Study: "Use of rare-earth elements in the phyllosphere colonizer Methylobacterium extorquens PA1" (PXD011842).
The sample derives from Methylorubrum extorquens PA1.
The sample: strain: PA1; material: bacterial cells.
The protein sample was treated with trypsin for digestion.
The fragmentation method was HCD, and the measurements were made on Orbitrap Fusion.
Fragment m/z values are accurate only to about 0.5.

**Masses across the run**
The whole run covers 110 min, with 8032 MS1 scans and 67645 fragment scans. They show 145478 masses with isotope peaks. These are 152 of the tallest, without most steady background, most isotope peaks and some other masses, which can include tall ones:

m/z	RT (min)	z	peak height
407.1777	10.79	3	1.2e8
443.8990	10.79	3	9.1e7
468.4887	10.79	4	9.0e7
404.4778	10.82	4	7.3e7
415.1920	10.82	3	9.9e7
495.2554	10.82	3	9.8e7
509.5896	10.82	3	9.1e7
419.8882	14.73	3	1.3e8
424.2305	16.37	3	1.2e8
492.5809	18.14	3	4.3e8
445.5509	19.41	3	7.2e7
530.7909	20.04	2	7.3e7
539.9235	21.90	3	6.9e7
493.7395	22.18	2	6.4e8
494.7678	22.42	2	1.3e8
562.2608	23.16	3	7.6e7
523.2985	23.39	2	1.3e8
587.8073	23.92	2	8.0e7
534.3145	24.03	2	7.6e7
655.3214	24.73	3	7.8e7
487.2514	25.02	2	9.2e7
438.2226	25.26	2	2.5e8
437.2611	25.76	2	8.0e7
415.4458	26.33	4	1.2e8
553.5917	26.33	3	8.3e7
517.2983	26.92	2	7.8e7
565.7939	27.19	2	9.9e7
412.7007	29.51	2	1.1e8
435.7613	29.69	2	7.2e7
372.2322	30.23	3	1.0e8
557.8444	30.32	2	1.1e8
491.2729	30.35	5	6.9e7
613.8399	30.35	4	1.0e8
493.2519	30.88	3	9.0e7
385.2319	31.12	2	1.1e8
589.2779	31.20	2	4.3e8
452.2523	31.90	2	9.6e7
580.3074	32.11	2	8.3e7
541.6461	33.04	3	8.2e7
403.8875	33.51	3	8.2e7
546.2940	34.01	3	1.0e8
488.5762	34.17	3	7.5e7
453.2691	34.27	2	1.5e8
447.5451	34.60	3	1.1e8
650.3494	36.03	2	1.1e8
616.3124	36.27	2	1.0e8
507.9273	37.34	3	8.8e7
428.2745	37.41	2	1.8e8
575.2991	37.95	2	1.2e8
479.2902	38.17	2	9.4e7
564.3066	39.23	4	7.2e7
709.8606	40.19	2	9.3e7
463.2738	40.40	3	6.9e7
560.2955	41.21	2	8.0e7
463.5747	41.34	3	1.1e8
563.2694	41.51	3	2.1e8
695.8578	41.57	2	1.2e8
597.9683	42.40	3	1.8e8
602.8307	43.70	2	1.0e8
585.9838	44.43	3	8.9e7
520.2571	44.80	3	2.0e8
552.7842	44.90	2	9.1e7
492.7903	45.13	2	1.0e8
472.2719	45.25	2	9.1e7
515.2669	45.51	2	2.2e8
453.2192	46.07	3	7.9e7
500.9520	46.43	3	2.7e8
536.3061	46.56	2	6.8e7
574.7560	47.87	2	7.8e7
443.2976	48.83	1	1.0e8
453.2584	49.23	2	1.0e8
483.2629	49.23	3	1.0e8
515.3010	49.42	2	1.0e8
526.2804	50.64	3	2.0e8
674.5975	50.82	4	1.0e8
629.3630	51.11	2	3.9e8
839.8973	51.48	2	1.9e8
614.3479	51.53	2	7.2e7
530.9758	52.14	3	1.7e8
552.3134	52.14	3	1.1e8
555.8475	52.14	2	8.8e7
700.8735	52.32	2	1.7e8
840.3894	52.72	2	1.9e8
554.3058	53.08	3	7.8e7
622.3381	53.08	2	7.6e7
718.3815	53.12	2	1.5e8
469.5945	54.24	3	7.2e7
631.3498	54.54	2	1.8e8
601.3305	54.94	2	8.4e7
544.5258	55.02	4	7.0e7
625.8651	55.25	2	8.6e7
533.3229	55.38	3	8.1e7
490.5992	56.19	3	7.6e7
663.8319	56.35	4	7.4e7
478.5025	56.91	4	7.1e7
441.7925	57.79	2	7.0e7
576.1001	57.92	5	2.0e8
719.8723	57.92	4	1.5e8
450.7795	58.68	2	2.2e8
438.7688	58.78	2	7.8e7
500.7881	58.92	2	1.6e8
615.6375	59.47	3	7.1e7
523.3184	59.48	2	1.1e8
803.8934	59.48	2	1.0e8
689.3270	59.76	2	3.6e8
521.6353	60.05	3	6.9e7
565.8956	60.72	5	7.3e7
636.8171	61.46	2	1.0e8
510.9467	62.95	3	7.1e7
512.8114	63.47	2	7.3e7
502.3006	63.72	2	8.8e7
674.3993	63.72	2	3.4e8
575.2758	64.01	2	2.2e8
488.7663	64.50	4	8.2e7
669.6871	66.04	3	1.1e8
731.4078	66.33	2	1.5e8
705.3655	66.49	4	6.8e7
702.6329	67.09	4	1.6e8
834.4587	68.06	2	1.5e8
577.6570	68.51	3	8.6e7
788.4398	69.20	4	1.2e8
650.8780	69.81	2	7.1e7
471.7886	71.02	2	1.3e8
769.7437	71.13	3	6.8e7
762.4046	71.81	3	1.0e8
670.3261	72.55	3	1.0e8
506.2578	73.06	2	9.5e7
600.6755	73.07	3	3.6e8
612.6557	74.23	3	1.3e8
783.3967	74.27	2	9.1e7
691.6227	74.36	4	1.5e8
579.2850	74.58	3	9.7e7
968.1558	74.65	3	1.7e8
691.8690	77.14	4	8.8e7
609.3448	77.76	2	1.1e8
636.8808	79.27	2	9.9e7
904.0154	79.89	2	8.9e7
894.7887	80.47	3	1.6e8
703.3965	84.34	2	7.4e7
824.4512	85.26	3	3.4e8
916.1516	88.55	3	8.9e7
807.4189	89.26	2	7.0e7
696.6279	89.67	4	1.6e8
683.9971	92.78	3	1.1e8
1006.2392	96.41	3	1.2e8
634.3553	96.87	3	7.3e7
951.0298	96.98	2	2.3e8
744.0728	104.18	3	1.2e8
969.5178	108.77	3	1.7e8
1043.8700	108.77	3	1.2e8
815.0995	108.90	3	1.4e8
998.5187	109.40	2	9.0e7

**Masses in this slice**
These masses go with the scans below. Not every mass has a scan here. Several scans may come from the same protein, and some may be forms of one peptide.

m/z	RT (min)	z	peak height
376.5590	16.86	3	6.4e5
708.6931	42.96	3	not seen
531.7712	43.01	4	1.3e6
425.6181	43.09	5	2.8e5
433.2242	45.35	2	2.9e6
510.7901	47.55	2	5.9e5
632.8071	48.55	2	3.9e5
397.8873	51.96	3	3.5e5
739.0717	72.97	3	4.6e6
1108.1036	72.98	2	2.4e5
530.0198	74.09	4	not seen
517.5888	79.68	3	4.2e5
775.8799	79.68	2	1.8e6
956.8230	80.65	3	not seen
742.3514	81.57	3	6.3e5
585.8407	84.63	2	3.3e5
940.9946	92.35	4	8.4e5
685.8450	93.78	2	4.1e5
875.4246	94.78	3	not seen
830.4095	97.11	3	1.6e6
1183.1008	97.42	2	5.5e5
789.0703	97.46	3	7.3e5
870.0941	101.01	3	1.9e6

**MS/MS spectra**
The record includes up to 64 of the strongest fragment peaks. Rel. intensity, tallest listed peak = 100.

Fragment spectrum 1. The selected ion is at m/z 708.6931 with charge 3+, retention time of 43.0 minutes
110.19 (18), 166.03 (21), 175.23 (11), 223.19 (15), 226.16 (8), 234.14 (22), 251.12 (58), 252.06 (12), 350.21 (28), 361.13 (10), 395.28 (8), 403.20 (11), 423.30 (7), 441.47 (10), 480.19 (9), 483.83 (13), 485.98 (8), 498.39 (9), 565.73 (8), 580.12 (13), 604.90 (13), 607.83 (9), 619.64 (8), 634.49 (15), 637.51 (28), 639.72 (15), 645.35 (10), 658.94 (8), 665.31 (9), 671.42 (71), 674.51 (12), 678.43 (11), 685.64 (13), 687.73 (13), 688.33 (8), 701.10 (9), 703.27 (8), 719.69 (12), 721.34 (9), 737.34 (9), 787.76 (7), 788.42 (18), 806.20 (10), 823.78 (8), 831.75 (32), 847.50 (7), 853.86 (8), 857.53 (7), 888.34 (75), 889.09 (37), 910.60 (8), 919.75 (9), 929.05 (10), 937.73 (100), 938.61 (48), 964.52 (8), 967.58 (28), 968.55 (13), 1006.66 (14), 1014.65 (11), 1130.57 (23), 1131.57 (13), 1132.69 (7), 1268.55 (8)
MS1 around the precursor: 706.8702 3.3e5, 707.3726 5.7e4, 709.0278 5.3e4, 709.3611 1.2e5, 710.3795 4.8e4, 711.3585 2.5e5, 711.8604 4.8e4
Identified fragments: 175.23 y1, 361.13 y3, 637.51 y5, 910.60 y8, 967.58 y9, 1130.57 y10, 565.73 y10^2+, 634.49 y11^2+, 423.30 y11^3+, 719.69 y13^2+, 480.19 y13^3+, 787.76 y14^2+, 831.75 y15^2+, 888.34 y16^2+, 937.73 y17^2+, 671.42 y18^3+, 251.12 b2, 350.21 b3, 857.53 b8, 223.19 a2, 607.83 b11^2+ or b17^3+, 110.19 imm(H), 968.55 y9 M+1, 1131.57 y10 M+1
Best hit: IHVLSHGLHYGSSVFEGER
Confidence: 0.99

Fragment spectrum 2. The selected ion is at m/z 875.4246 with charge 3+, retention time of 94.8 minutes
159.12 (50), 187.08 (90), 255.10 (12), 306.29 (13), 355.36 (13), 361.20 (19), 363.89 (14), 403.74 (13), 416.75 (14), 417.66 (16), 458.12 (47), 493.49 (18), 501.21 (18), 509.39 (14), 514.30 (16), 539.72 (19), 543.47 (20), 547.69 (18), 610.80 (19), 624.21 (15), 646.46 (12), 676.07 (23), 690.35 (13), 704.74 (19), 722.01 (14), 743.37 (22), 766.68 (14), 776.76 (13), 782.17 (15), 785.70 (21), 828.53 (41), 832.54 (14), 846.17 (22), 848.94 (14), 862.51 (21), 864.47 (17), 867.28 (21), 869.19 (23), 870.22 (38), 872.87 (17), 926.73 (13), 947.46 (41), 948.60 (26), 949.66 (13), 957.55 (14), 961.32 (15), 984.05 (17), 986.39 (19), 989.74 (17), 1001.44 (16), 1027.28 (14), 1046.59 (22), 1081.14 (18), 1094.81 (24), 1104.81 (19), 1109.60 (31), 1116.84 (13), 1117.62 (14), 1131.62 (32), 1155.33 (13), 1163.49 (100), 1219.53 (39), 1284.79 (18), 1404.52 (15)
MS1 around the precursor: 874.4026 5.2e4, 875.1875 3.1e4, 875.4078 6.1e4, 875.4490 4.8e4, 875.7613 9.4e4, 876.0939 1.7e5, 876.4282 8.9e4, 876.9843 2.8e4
Identified fragments: 361.20 y2, 458.12 y3, 416.75 y7^2+, 947.46 y8, 776.76 y13^2+, 743.37 y18^3+, 1163.49 y19^2+, 1219.53 y20^2+, 187.08 b2, 832.54 y7 or y14-NH3^2+, 159.12 imm(W), 948.60 y8 M+1
Best hit: SVIPFDEREGTIWFDGAM[Oxidation]VPWR
Confidence: 0.90

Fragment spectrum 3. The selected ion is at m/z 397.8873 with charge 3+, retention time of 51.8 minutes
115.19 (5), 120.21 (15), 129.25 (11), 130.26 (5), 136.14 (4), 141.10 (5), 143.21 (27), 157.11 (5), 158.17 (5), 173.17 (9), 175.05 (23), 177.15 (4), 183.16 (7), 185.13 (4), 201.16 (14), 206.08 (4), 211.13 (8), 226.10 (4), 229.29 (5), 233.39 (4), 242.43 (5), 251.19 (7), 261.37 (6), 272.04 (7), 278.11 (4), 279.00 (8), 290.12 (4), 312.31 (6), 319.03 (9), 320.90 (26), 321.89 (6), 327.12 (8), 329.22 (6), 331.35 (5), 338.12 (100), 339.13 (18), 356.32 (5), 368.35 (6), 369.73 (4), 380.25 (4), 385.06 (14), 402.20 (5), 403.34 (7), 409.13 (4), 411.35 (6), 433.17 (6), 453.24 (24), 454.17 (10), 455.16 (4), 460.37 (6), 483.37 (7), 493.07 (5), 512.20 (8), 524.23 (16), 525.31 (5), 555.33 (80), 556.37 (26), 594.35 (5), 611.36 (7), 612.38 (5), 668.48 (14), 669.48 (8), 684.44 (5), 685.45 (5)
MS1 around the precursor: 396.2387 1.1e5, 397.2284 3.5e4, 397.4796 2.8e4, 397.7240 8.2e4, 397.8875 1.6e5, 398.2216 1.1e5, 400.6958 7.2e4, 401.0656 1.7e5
Identified fragments: 175.05 y1, 338.12 y2, 453.24 y3, 524.23 y4, 319.03 y5^2+, 433.17 y7^2+, 327.12 b3, 555.33 b5, 278.11 b5^2+, 668.48 b6, 157.11 y1-H2O, 136.14 imm(Y), 454.17 y3 M+1, 525.31 y4 M+1, 556.37 b5 M+1, 669.48 b6 M+1
Best hit: GIRLDIADYR
Confidence: 0.99

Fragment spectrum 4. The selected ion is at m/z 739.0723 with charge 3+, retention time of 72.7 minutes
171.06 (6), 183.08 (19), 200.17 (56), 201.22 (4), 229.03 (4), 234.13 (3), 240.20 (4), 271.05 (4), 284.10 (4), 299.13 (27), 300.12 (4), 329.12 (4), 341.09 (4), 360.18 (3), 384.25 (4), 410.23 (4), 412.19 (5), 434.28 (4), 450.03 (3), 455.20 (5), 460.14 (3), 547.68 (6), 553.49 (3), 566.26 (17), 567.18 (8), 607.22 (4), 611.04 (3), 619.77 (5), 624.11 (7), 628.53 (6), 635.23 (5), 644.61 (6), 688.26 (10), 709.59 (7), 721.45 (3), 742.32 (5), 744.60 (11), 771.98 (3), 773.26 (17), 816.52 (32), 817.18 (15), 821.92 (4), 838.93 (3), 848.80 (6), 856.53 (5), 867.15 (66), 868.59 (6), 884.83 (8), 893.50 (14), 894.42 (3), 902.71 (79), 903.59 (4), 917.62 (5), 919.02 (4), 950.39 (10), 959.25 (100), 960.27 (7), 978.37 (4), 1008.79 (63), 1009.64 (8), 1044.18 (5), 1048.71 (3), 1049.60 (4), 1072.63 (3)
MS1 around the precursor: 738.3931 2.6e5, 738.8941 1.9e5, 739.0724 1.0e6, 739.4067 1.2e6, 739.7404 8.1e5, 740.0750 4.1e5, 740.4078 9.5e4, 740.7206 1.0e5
Identified fragments: 688.26 y11^2+, 744.60 y12^2+, 773.26 y13^2+, 816.52 y14^2+, 867.15 y15^2+, 902.71 y16^2+, 959.25 y17^2+, 1008.79 y18^2+, 1072.63 y19^2+, 200.17 b2, 299.13 b3, 412.19 b4, 893.50 y16-H2O^2+, 183.08 b2-NH3, 566.26 b6-H2O or y9^2+, 950.39 y17-H2O^2+ or y17-NH3^2+
Best hit: AQVLATSGLQDAYLRPVAWR
Confidence: 0.99

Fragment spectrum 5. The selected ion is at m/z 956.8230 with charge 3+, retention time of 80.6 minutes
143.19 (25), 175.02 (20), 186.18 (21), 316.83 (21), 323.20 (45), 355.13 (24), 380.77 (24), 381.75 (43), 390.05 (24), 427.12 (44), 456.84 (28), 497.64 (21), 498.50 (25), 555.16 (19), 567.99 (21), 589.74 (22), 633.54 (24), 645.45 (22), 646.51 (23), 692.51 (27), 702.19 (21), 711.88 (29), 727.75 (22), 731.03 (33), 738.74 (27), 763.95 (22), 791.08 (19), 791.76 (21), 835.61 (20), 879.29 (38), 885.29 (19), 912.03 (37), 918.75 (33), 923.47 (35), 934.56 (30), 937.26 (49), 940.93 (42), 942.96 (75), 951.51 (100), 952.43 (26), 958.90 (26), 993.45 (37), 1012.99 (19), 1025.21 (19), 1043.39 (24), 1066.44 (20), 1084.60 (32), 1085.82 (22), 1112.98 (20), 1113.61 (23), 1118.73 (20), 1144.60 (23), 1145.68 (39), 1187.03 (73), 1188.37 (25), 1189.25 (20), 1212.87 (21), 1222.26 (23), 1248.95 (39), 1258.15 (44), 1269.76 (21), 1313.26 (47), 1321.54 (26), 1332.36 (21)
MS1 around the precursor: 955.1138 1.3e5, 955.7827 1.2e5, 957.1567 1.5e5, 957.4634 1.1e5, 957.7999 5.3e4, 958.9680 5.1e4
Identified fragments: no ion series assigned
Best hit: unidentified

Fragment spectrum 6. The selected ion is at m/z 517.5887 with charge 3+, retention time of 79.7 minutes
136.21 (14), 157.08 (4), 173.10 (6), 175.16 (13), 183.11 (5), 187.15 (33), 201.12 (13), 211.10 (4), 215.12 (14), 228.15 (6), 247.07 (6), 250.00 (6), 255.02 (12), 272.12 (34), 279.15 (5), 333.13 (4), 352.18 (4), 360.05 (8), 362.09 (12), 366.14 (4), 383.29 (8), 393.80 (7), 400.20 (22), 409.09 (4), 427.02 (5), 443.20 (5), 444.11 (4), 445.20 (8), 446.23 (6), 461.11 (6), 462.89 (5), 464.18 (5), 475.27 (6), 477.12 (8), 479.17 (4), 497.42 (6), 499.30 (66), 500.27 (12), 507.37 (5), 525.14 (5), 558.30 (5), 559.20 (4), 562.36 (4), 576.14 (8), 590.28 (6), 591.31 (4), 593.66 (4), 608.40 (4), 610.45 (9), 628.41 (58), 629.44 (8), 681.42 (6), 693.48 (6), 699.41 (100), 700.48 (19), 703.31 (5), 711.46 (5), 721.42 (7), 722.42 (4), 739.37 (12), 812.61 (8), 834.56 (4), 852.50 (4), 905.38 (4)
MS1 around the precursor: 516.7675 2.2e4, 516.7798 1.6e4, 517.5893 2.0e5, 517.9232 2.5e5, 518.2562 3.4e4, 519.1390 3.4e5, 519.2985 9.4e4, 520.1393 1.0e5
Identified fragments: 175.16 y1, 272.12 y2, 400.20 y3, 499.30 y4, 628.41 y5, 699.41 y6, 812.61 y7, 215.12 b2, 739.37 b6, 852.50 b7, 157.08 y1-H2O, 681.42 y6-H2O, 443.20 b4-H2O, 905.38 b8-H2O, 187.15 a2, 576.14 b5 or b10^2+, 136.21 imm(Y), 500.27 y4 M+1, 629.44 y5 M+1, 700.48 y6 M+1
Best hit: TLMDDYLAEVQPR
Confidence: 0.99

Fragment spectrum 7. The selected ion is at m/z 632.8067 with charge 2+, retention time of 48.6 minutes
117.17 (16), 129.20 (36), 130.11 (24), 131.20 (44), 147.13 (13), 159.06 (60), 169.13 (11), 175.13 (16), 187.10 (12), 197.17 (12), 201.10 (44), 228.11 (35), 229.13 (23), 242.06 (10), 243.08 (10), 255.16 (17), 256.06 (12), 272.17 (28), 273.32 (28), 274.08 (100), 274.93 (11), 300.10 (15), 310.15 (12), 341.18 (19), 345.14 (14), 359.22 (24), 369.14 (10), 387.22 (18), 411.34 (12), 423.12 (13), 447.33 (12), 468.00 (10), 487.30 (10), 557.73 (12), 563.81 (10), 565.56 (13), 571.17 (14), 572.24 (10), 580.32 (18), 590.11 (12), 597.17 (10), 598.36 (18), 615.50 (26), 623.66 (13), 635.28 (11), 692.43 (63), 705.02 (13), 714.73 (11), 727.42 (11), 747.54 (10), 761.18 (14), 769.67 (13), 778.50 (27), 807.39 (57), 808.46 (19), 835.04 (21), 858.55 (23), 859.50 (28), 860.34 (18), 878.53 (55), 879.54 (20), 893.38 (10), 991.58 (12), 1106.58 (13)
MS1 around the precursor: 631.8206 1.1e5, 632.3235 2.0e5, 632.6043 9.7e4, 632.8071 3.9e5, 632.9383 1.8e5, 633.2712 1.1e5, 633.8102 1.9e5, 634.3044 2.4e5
Identified fragments: 147.13 y1, 310.15 y2, 423.12 y3, 635.28 y5, 692.43 y6, 807.39 y7, 878.53 y8, 991.58 y9, 1106.58 y10, 159.06 b2, 274.08 b3, 387.22 b4, 727.42 b8, 129.20 y1-H2O, 369.14 b4-H2O, 131.20 a2, 359.22 a4, 623.66 p-H2O^2+, 808.46 y7 M+1, 879.54 y8 M+1
Best hit: SADLADGPDLYK
Confidence: 0.99

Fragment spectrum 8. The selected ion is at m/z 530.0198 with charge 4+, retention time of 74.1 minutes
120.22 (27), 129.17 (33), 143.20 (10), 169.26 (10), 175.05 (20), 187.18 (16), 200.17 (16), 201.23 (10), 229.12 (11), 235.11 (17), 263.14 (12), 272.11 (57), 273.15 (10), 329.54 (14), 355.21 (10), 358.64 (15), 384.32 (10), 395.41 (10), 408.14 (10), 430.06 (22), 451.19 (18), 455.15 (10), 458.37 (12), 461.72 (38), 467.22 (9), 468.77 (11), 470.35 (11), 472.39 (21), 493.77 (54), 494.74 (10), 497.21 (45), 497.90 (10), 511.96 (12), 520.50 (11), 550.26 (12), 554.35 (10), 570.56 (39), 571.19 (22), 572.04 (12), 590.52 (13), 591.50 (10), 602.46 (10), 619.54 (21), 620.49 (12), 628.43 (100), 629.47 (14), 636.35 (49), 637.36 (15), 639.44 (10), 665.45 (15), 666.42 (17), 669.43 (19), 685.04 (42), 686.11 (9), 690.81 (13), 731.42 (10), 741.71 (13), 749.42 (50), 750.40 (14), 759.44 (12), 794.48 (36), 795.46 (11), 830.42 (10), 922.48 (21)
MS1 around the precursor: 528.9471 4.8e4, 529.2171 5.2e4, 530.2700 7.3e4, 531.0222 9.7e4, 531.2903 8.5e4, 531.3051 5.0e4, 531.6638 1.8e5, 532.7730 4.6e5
Identified fragments: 175.05 y1, 451.19 y3, 550.26 y4, 665.45 y5, 794.48 y6, 922.48 y7, 461.72 y7^2+, 497.21 y8^2+, 570.56 y9^2+, 628.43 y10^2+, 685.04 y11^2+, 741.71 y12^2+, 636.35 b6, 749.42 b7, 731.42 b7-H2O, 120.22 imm(F), 637.36 b6 M+1, 750.40 b7 M+1, 795.46 y6 M+1
Best hit: KYGATDIIDFAKEDVFER
Confidence: 0.99

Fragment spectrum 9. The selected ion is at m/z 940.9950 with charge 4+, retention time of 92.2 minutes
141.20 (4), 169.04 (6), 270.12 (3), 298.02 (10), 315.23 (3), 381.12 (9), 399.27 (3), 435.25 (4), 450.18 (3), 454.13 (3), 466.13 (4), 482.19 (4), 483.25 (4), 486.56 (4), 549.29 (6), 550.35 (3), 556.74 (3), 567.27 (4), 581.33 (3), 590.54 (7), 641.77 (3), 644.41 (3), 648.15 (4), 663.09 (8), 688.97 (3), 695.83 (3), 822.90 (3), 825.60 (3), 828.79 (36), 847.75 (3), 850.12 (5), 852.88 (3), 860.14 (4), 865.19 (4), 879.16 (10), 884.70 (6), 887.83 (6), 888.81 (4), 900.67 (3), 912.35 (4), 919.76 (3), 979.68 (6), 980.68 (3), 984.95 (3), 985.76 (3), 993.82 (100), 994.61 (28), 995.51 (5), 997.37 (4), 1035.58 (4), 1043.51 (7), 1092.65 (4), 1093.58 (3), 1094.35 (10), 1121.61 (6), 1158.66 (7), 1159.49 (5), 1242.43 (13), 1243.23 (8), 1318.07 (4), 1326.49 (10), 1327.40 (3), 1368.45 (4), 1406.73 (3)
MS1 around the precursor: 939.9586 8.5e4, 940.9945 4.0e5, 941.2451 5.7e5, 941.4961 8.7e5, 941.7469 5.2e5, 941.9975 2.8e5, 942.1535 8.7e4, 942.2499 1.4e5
Identified fragments: 482.19 y4, 581.33 y5, 979.68 y9, 1121.61 y11, 993.82 y19^2+, 663.09 y19^3+, 1242.43 y24^2+, 828.79 y24^3+, 1326.49 y26^2+, 997.37 b10, 1092.65 b11-H2O, 980.68 y9 M+1
Best hit: LLSYASSAFGLPAPAETVPDGSEEHLAATALLVHVAR
Confidence: 0.90

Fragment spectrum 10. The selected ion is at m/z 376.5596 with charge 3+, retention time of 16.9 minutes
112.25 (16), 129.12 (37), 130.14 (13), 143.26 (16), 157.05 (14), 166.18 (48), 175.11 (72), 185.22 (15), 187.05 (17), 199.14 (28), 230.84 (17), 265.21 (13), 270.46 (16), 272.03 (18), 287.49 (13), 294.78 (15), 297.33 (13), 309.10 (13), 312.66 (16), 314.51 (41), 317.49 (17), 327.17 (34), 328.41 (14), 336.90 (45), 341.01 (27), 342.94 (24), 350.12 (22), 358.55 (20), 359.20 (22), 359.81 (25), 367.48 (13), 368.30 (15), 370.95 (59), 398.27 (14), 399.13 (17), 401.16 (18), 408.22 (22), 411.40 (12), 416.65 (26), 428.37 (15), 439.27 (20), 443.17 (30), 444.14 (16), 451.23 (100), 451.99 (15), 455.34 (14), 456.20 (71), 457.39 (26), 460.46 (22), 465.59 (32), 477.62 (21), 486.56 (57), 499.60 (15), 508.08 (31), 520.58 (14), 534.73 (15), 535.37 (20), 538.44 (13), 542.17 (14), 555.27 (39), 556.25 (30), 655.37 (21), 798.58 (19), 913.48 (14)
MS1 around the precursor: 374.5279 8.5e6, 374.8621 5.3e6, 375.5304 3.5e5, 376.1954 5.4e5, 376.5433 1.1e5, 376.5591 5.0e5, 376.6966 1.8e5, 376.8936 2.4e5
Identified fragments: 175.11 y1, 166.18 y2^2+, 230.84 y3^2+, 336.90 y5^2+, 401.16 y6^2+, 486.56 y8^2+, 327.17 b3, 456.20 b4, 555.27 b5, 399.13 b7^2+, 157.05 y1-H2O, 443.17 y3-NH3, 655.37 y5-NH3, 129.12 a1, 457.39 b4 M+1
Best hit: RGIEVIERR
Confidence: 0.99

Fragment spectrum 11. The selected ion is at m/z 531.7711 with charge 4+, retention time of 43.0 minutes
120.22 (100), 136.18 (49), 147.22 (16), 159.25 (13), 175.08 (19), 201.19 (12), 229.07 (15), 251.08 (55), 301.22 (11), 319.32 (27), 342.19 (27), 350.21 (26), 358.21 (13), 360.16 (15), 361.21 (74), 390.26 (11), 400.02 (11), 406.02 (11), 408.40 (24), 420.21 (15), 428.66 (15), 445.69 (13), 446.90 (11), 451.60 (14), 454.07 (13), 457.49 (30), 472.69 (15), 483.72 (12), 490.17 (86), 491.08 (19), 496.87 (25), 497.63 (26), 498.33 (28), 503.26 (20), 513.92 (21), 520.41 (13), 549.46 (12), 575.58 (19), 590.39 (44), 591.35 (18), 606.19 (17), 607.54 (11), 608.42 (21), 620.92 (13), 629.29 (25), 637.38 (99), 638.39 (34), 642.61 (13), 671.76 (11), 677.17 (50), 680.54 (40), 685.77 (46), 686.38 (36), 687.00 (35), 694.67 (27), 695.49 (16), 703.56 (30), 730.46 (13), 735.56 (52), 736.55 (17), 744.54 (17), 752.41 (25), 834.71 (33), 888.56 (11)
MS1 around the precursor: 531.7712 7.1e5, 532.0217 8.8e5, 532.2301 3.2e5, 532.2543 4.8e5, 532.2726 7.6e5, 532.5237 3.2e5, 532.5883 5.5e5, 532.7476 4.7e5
The same neutral mass as scan 1, in a different charge state and at about the same time. Recurring here: that scan's b2, b3, y1, y3 and y5.
Identified fragments: 175.08 y1, 361.21 y3, 490.17 y4, 637.38 y5, 319.32 y5^2+, 251.08 b2, 350.21 b3, 735.56 b14-H2O^2+, 744.54 b14^2+ or b7, 120.22 imm(F), 136.18 imm(Y), 491.08 y4 M+1, 638.39 y5 M+1
Best hit: IHVLSHGLHYGSSVFEGER
Confidence: 0.99

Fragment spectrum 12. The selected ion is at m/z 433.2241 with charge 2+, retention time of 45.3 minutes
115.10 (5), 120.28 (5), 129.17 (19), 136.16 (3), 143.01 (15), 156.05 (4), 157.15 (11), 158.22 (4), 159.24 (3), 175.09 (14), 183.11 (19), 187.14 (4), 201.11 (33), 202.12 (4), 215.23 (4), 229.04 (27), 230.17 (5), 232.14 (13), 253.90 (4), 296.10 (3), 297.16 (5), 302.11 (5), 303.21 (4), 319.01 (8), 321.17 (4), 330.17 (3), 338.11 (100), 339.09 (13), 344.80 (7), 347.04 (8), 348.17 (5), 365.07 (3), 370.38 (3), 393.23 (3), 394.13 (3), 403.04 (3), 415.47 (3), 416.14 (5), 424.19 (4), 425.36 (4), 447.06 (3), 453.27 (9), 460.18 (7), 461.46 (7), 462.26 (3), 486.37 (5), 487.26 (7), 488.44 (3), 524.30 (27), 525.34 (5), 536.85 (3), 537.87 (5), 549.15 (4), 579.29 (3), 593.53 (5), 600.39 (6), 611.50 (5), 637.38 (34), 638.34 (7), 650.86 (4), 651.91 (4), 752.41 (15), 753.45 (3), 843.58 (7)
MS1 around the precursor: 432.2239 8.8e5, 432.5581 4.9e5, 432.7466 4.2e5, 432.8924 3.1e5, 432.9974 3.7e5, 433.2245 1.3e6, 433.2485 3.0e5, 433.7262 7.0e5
Compared with scan 3, this peptide measures about 326.21 Da lighter. Shared peaks include that scan's y1, y2, y3 and y4. Moved by the same mass: scan 3's b5 to 229.04 (b2 here).
Identified fragments: 175.09 y1, 338.11 y2, 453.27 y3, 524.30 y4, 637.38 y5, 752.41 y6, 229.04 b2, 157.15 y1-H2O, 321.17 y2-NH3, 201.11 a2, 136.16 imm(Y), 525.34 y4 M+1, 638.34 y5 M+1, 753.45 y6 M+1
Best hit: LDIADYR
Confidence: 0.99

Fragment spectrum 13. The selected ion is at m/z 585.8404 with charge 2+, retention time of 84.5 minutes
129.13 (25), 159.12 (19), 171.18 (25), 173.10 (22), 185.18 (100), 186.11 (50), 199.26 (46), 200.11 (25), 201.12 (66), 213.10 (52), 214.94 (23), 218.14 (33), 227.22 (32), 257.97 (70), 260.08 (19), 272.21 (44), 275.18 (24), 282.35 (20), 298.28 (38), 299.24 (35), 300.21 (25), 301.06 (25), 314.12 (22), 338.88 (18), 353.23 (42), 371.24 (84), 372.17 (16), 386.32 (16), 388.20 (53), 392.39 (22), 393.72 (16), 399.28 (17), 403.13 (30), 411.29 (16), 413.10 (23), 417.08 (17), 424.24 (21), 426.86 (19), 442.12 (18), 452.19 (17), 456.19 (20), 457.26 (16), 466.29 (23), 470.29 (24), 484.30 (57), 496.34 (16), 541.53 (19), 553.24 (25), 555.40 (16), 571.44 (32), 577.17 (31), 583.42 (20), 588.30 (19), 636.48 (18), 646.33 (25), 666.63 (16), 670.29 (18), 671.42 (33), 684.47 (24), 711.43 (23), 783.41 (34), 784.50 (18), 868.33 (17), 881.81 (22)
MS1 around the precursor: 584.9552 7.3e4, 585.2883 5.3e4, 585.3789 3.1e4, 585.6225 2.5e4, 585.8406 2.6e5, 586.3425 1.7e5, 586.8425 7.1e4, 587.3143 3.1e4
Identified fragments: 218.14 y2, 275.18 y3, 388.20 y4, 588.30 y6, 213.10 b2, 300.21 b3, 371.24 b4, 484.30 b5, 583.42 b6, 783.41 b8, 670.29 y7-NH3, 353.23 b4-H2O, 466.29 b5-H2O, 636.48 b7-H2O, 185.18 a2, 272.21 a3, 555.40 a6, 577.17 p-H2O^2+, 372.17 b4 M+1, 784.50 b8 M+1
Best hit: IVSAIVAELGQA
Confidence: 0.99

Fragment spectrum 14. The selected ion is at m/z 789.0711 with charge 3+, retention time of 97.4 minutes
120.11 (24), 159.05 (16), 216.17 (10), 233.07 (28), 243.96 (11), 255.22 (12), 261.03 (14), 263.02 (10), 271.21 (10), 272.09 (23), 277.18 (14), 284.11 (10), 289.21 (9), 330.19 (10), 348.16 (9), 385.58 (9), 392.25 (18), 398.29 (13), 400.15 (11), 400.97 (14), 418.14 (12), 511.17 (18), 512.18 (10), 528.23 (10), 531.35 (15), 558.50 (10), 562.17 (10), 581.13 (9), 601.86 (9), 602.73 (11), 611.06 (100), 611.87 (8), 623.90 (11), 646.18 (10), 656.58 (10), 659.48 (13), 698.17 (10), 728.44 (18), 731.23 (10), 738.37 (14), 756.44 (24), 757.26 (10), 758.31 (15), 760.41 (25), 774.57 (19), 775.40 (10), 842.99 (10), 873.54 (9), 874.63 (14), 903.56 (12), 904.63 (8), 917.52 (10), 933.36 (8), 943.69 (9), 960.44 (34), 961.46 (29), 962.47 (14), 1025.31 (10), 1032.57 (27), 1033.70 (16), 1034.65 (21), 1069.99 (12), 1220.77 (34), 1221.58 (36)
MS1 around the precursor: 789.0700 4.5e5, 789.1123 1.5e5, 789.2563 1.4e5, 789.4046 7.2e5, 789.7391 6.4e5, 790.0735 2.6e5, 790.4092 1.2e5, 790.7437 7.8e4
Identified fragments: 289.21 y3, 418.14 y4, 531.35 y5, 659.48 y6, 774.57 y7, 873.54 y8, 960.44 y9, 1220.77 y11, 611.06 y11^2+, 216.17 b2, 528.23 b5, 756.44 b7, 903.56 b8, 1032.57 b9, 271.21 y3-H2O, 398.29 b4-NH3, 120.11 imm(F), 757.26 b7 M+1, 775.40 y7 M+1, 904.63 b8 M+1, 1033.70 b9 M+1
Best hit: QSAQLLDFEIPYSVDQIEAAK
Confidence: 0.99

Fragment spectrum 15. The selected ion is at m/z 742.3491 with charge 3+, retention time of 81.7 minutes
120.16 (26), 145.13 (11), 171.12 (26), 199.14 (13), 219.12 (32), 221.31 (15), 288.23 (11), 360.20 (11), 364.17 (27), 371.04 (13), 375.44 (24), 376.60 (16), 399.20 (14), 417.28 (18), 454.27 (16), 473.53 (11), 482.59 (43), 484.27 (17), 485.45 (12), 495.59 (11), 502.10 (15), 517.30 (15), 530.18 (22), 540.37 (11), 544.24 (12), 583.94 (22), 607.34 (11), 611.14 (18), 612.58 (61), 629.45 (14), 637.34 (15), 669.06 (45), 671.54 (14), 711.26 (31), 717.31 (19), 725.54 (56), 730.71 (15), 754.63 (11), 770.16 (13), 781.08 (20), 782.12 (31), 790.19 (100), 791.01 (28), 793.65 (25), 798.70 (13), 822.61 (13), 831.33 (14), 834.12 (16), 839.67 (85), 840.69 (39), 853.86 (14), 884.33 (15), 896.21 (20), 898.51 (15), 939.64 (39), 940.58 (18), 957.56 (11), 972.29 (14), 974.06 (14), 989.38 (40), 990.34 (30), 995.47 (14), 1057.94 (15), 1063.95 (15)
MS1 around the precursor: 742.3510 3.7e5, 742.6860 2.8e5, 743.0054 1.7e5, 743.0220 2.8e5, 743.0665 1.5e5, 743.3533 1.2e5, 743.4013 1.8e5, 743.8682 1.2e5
Identified fragments: 517.30 y4, 454.27 y8^2+, 482.59 y9^2+, 540.37 y10^2+, 583.94 y11^2+, 612.58 y12^2+, 669.06 y13^2+, 725.54 y14^2+, 839.67 y16^2+, 896.21 y17^2+, 939.64 y18^2+, 219.12 a2, 530.18 b5-H2O or b10^2+, 790.19 y15^2+ or b16^2+
Best hit: DMTSLVELIGSDGSSSEERGR
Confidence: 0.99

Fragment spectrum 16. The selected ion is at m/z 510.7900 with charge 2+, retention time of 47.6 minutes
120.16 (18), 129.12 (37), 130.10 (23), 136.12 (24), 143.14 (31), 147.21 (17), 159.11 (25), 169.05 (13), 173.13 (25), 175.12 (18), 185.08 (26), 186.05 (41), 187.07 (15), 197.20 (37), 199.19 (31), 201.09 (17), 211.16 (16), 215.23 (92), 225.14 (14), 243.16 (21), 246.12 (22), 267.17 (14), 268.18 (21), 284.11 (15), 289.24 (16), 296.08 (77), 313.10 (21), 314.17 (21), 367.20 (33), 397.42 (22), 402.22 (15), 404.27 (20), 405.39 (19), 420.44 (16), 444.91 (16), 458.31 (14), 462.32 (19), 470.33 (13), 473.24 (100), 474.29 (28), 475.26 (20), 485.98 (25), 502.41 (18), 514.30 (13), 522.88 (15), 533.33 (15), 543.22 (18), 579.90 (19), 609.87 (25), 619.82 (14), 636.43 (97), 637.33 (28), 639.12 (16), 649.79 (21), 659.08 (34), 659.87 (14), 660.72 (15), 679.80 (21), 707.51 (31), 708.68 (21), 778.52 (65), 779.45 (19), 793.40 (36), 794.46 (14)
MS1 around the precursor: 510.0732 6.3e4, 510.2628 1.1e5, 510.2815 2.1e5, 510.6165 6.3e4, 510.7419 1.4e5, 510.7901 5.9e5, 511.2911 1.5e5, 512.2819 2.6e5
Identified fragments: 147.21 y1, 246.12 y2, 473.24 y5, 636.43 y6, 707.51 y7, 778.52 y8, 243.16 b2, 314.17 b3, 129.12 y1-H2O, 225.14 b2-H2O, 296.08 b3-H2O, 367.20 b4-H2O, 215.23 a2, 136.12 imm(Y), 474.29 y5 M+1, 637.33 y6 M+1, 779.45 y8 M+1
Best hit: EIAAYGGLVK
Confidence: 0.99

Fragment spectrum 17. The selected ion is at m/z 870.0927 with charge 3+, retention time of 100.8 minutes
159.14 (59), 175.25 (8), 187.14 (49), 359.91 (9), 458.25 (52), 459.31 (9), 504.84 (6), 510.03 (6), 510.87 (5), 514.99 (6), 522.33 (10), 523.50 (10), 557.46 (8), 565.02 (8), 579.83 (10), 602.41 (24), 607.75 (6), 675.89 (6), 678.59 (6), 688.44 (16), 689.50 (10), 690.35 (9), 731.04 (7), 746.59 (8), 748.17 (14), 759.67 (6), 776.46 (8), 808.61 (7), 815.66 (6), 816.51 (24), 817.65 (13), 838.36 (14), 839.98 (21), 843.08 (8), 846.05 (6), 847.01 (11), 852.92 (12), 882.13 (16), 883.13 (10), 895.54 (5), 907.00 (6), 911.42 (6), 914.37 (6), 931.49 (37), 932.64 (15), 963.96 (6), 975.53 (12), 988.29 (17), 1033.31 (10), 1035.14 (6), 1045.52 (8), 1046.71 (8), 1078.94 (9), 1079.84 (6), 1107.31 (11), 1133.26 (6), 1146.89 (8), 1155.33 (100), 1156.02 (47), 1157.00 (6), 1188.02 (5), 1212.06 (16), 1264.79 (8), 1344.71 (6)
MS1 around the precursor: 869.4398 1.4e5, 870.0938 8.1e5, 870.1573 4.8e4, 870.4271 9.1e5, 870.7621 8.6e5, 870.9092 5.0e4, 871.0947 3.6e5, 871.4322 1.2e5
Compared with scan 2, this peptide measures about 16.00 Da lighter. The peaks in common include that scan's b2 and y3. Moved by the same mass, divided by the ion's charge: scan 2's y8 to 931.49, y19^2+ to 1155.33.
Identified fragments: 175.25 y1, 458.25 y3, 557.46 y4, 688.44 y5, 816.51 y7, 931.49 y8, 1264.79 y10, 975.53 y16^2+, 1033.31 y17^2+, 1155.33 y19^2+, 1212.06 y20^2+, 187.14 b2, 1344.71 b12, 914.37 y8-NH3, 731.04 y12-H2O^2+, 1045.52 a9, 159.14 imm(W), 459.31 y3 M+1, 817.65 y7 M+1, 932.64 y8 M+1
Best hit: SVIPFDEREGTIWFDGAMVPWR
Confidence: 0.99

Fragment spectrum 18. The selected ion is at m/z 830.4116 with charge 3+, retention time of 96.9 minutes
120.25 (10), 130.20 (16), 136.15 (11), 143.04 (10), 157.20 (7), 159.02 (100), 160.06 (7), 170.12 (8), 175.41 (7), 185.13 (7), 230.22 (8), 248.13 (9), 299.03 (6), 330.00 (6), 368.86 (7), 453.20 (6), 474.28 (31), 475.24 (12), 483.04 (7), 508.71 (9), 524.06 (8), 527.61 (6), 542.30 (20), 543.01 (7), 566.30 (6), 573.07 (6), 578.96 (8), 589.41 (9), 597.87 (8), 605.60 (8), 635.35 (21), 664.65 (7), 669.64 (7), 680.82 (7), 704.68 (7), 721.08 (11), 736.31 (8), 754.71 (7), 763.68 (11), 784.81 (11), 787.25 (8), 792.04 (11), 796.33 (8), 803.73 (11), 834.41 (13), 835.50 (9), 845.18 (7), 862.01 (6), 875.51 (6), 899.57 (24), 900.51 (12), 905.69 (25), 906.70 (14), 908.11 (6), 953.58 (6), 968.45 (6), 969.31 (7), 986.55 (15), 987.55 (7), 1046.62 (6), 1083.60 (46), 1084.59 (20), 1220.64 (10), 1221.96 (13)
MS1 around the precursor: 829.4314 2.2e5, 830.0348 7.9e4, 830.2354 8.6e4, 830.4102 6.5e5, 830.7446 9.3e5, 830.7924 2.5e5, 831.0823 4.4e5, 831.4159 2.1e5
Identified fragments: 248.13 y2, 474.28 y4, 589.41 y5, 736.31 y6, 368.86 y6^2+, 899.57 y7, 986.55 y8, 1083.60 y9, 542.30 y9^2+, 635.35 y10^2+, 763.68 b7, 834.41 b8, 905.69 b9, 1220.64 b11, 796.33 b14^2+, 130.20 y1-NH3, 230.22 y2-H2O, 968.45 y8-H2O, 120.25 imm(F), 136.15 imm(Y), 159.02 imm(W), 475.24 y4 M+1, 900.51 y7 M+1, 906.70 b9 M+1, 987.55 y8 M+1, 1084.59 y9 M+1
Best hit: NTIHLAIAAWEWPSYFDPETK
Confidence: 0.99

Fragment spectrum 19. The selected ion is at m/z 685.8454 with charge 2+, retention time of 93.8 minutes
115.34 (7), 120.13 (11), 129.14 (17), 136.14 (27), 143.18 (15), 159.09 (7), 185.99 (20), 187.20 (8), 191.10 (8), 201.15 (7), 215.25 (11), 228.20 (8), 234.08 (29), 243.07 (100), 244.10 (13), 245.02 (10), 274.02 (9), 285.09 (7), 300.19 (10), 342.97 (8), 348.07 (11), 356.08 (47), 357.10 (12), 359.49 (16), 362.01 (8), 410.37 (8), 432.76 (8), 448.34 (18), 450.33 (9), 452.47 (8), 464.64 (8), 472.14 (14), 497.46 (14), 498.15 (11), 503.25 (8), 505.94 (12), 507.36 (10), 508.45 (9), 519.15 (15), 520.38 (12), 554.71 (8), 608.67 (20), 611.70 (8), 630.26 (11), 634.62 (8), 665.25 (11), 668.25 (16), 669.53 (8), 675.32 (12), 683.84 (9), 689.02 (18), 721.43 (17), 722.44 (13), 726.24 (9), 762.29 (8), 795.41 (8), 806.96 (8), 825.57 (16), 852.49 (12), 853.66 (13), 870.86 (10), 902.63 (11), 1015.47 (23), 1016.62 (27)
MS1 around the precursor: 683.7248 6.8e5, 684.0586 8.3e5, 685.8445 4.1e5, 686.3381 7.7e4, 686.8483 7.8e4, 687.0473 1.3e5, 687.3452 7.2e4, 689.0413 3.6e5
Identified fragments: 234.08 y2, 448.34 y4, 721.43 y6, 852.49 y7, 1015.47 y8, 185.99 b2, 243.07 b3, 356.08 b4, 519.15 b5, 129.14 y1-H2O, 215.25 a3, 136.14 imm(Y), 357.10 b4 M+1
Best hit: [Carbamyl]-AAGLYMIC[Carbamidomethyl]TISK
Confidence: 0.90

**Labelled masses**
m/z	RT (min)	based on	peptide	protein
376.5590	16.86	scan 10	RGIEVIERR	ilvE
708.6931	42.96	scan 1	IHVLSHGLHYGSSVFEGER	ilvE
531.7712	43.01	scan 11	IHVLSHGLHYGSSVFEGER	ilvE
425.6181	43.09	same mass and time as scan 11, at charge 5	IHVLSHGLHYGSSVFEGER	ilvE
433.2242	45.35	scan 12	LDIADYR	ilvE
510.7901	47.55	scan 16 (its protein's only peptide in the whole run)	EIAAYGGLVK	NADH-quinone oxidoreductase subunit M (A0AAX3WIE7) (rests on one peptide)
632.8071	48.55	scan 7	SADLADGPDLYK	Glutathione-dependent formaldehyde dehydrogenase (A0AAX3WKY8)
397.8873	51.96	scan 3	GIRLDIADYR	ilvE
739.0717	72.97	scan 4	AQVLATSGLQDAYLRPVAWR	ilvE
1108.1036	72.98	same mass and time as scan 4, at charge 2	AQVLATSGLQDAYLRPVAWR	ilvE
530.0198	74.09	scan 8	KYGATDIIDFAKEDVFER	Glutathione-dependent formaldehyde dehydrogenase (A0AAX3WKY8)
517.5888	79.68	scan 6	TLMDDYLAEVQPR	ilvE
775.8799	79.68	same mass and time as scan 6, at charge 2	TLMDDYLAEVQPR	ilvE
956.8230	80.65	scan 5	unlabelled	-
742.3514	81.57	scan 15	DMTSLVELIGSDGSSSEERGR	TerB family tellurite resistance protein (A0A1S1P9C1)
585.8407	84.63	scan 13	IVSAIVAELGQA	Glutathione peroxidase (A0A1S1P1G9)
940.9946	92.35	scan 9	LLSYASSAFGLPAPAETVPDGSEEHLAATALLVHVAR	TerB family tellurite resistance protein (A0A1S1P9C1)
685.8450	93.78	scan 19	[Carbamyl]-AAGLYMIC[Carbamidomethyl]TISK	ilvE
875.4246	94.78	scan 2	SVIPFDEREGTIWFDGAM[Oxidation]VPWR	ilvE
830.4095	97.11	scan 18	NTIHLAIAAWEWPSYFDPETK	ilvE
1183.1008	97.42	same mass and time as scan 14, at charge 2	QSAQLLDFEIPYSVDQIEAAK	ilvE
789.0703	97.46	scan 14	QSAQLLDFEIPYSVDQIEAAK	ilvE
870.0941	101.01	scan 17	SVIPFDEREGTIWFDGAMVPWR	ilvE

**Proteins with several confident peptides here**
- Scans 1, 2, 3, 4, 6, 10, 11, 12, 14, 17, 18 and 19: 10 peptides of Branched-chain-amino-acid aminotransferase (ilvE, A0A1P8QTZ3, Methylorubrum extorquens). These scans cover residues 2-23, 27-45, 63-103, 115-135, 138-147, 160-171, 231-239 and 279-291 of its 295 residues.
- Scans 7 and 8: 2 peptides of Glutathione-dependent formaldehyde dehydrogenase (KEC54_07945, A0AAX3WKY8, Methylorubrum extorquens). These scans cover residues 228-245 and 362-373 of its 390 residues.
- Scans 9 and 15: 2 peptides of TerB family tellurite resistance protein (BK022_11495, A0A1S1P9C1, Methylorubrum extorquens). These scans cover residues 7-43 and 87-107 of its 158 residues.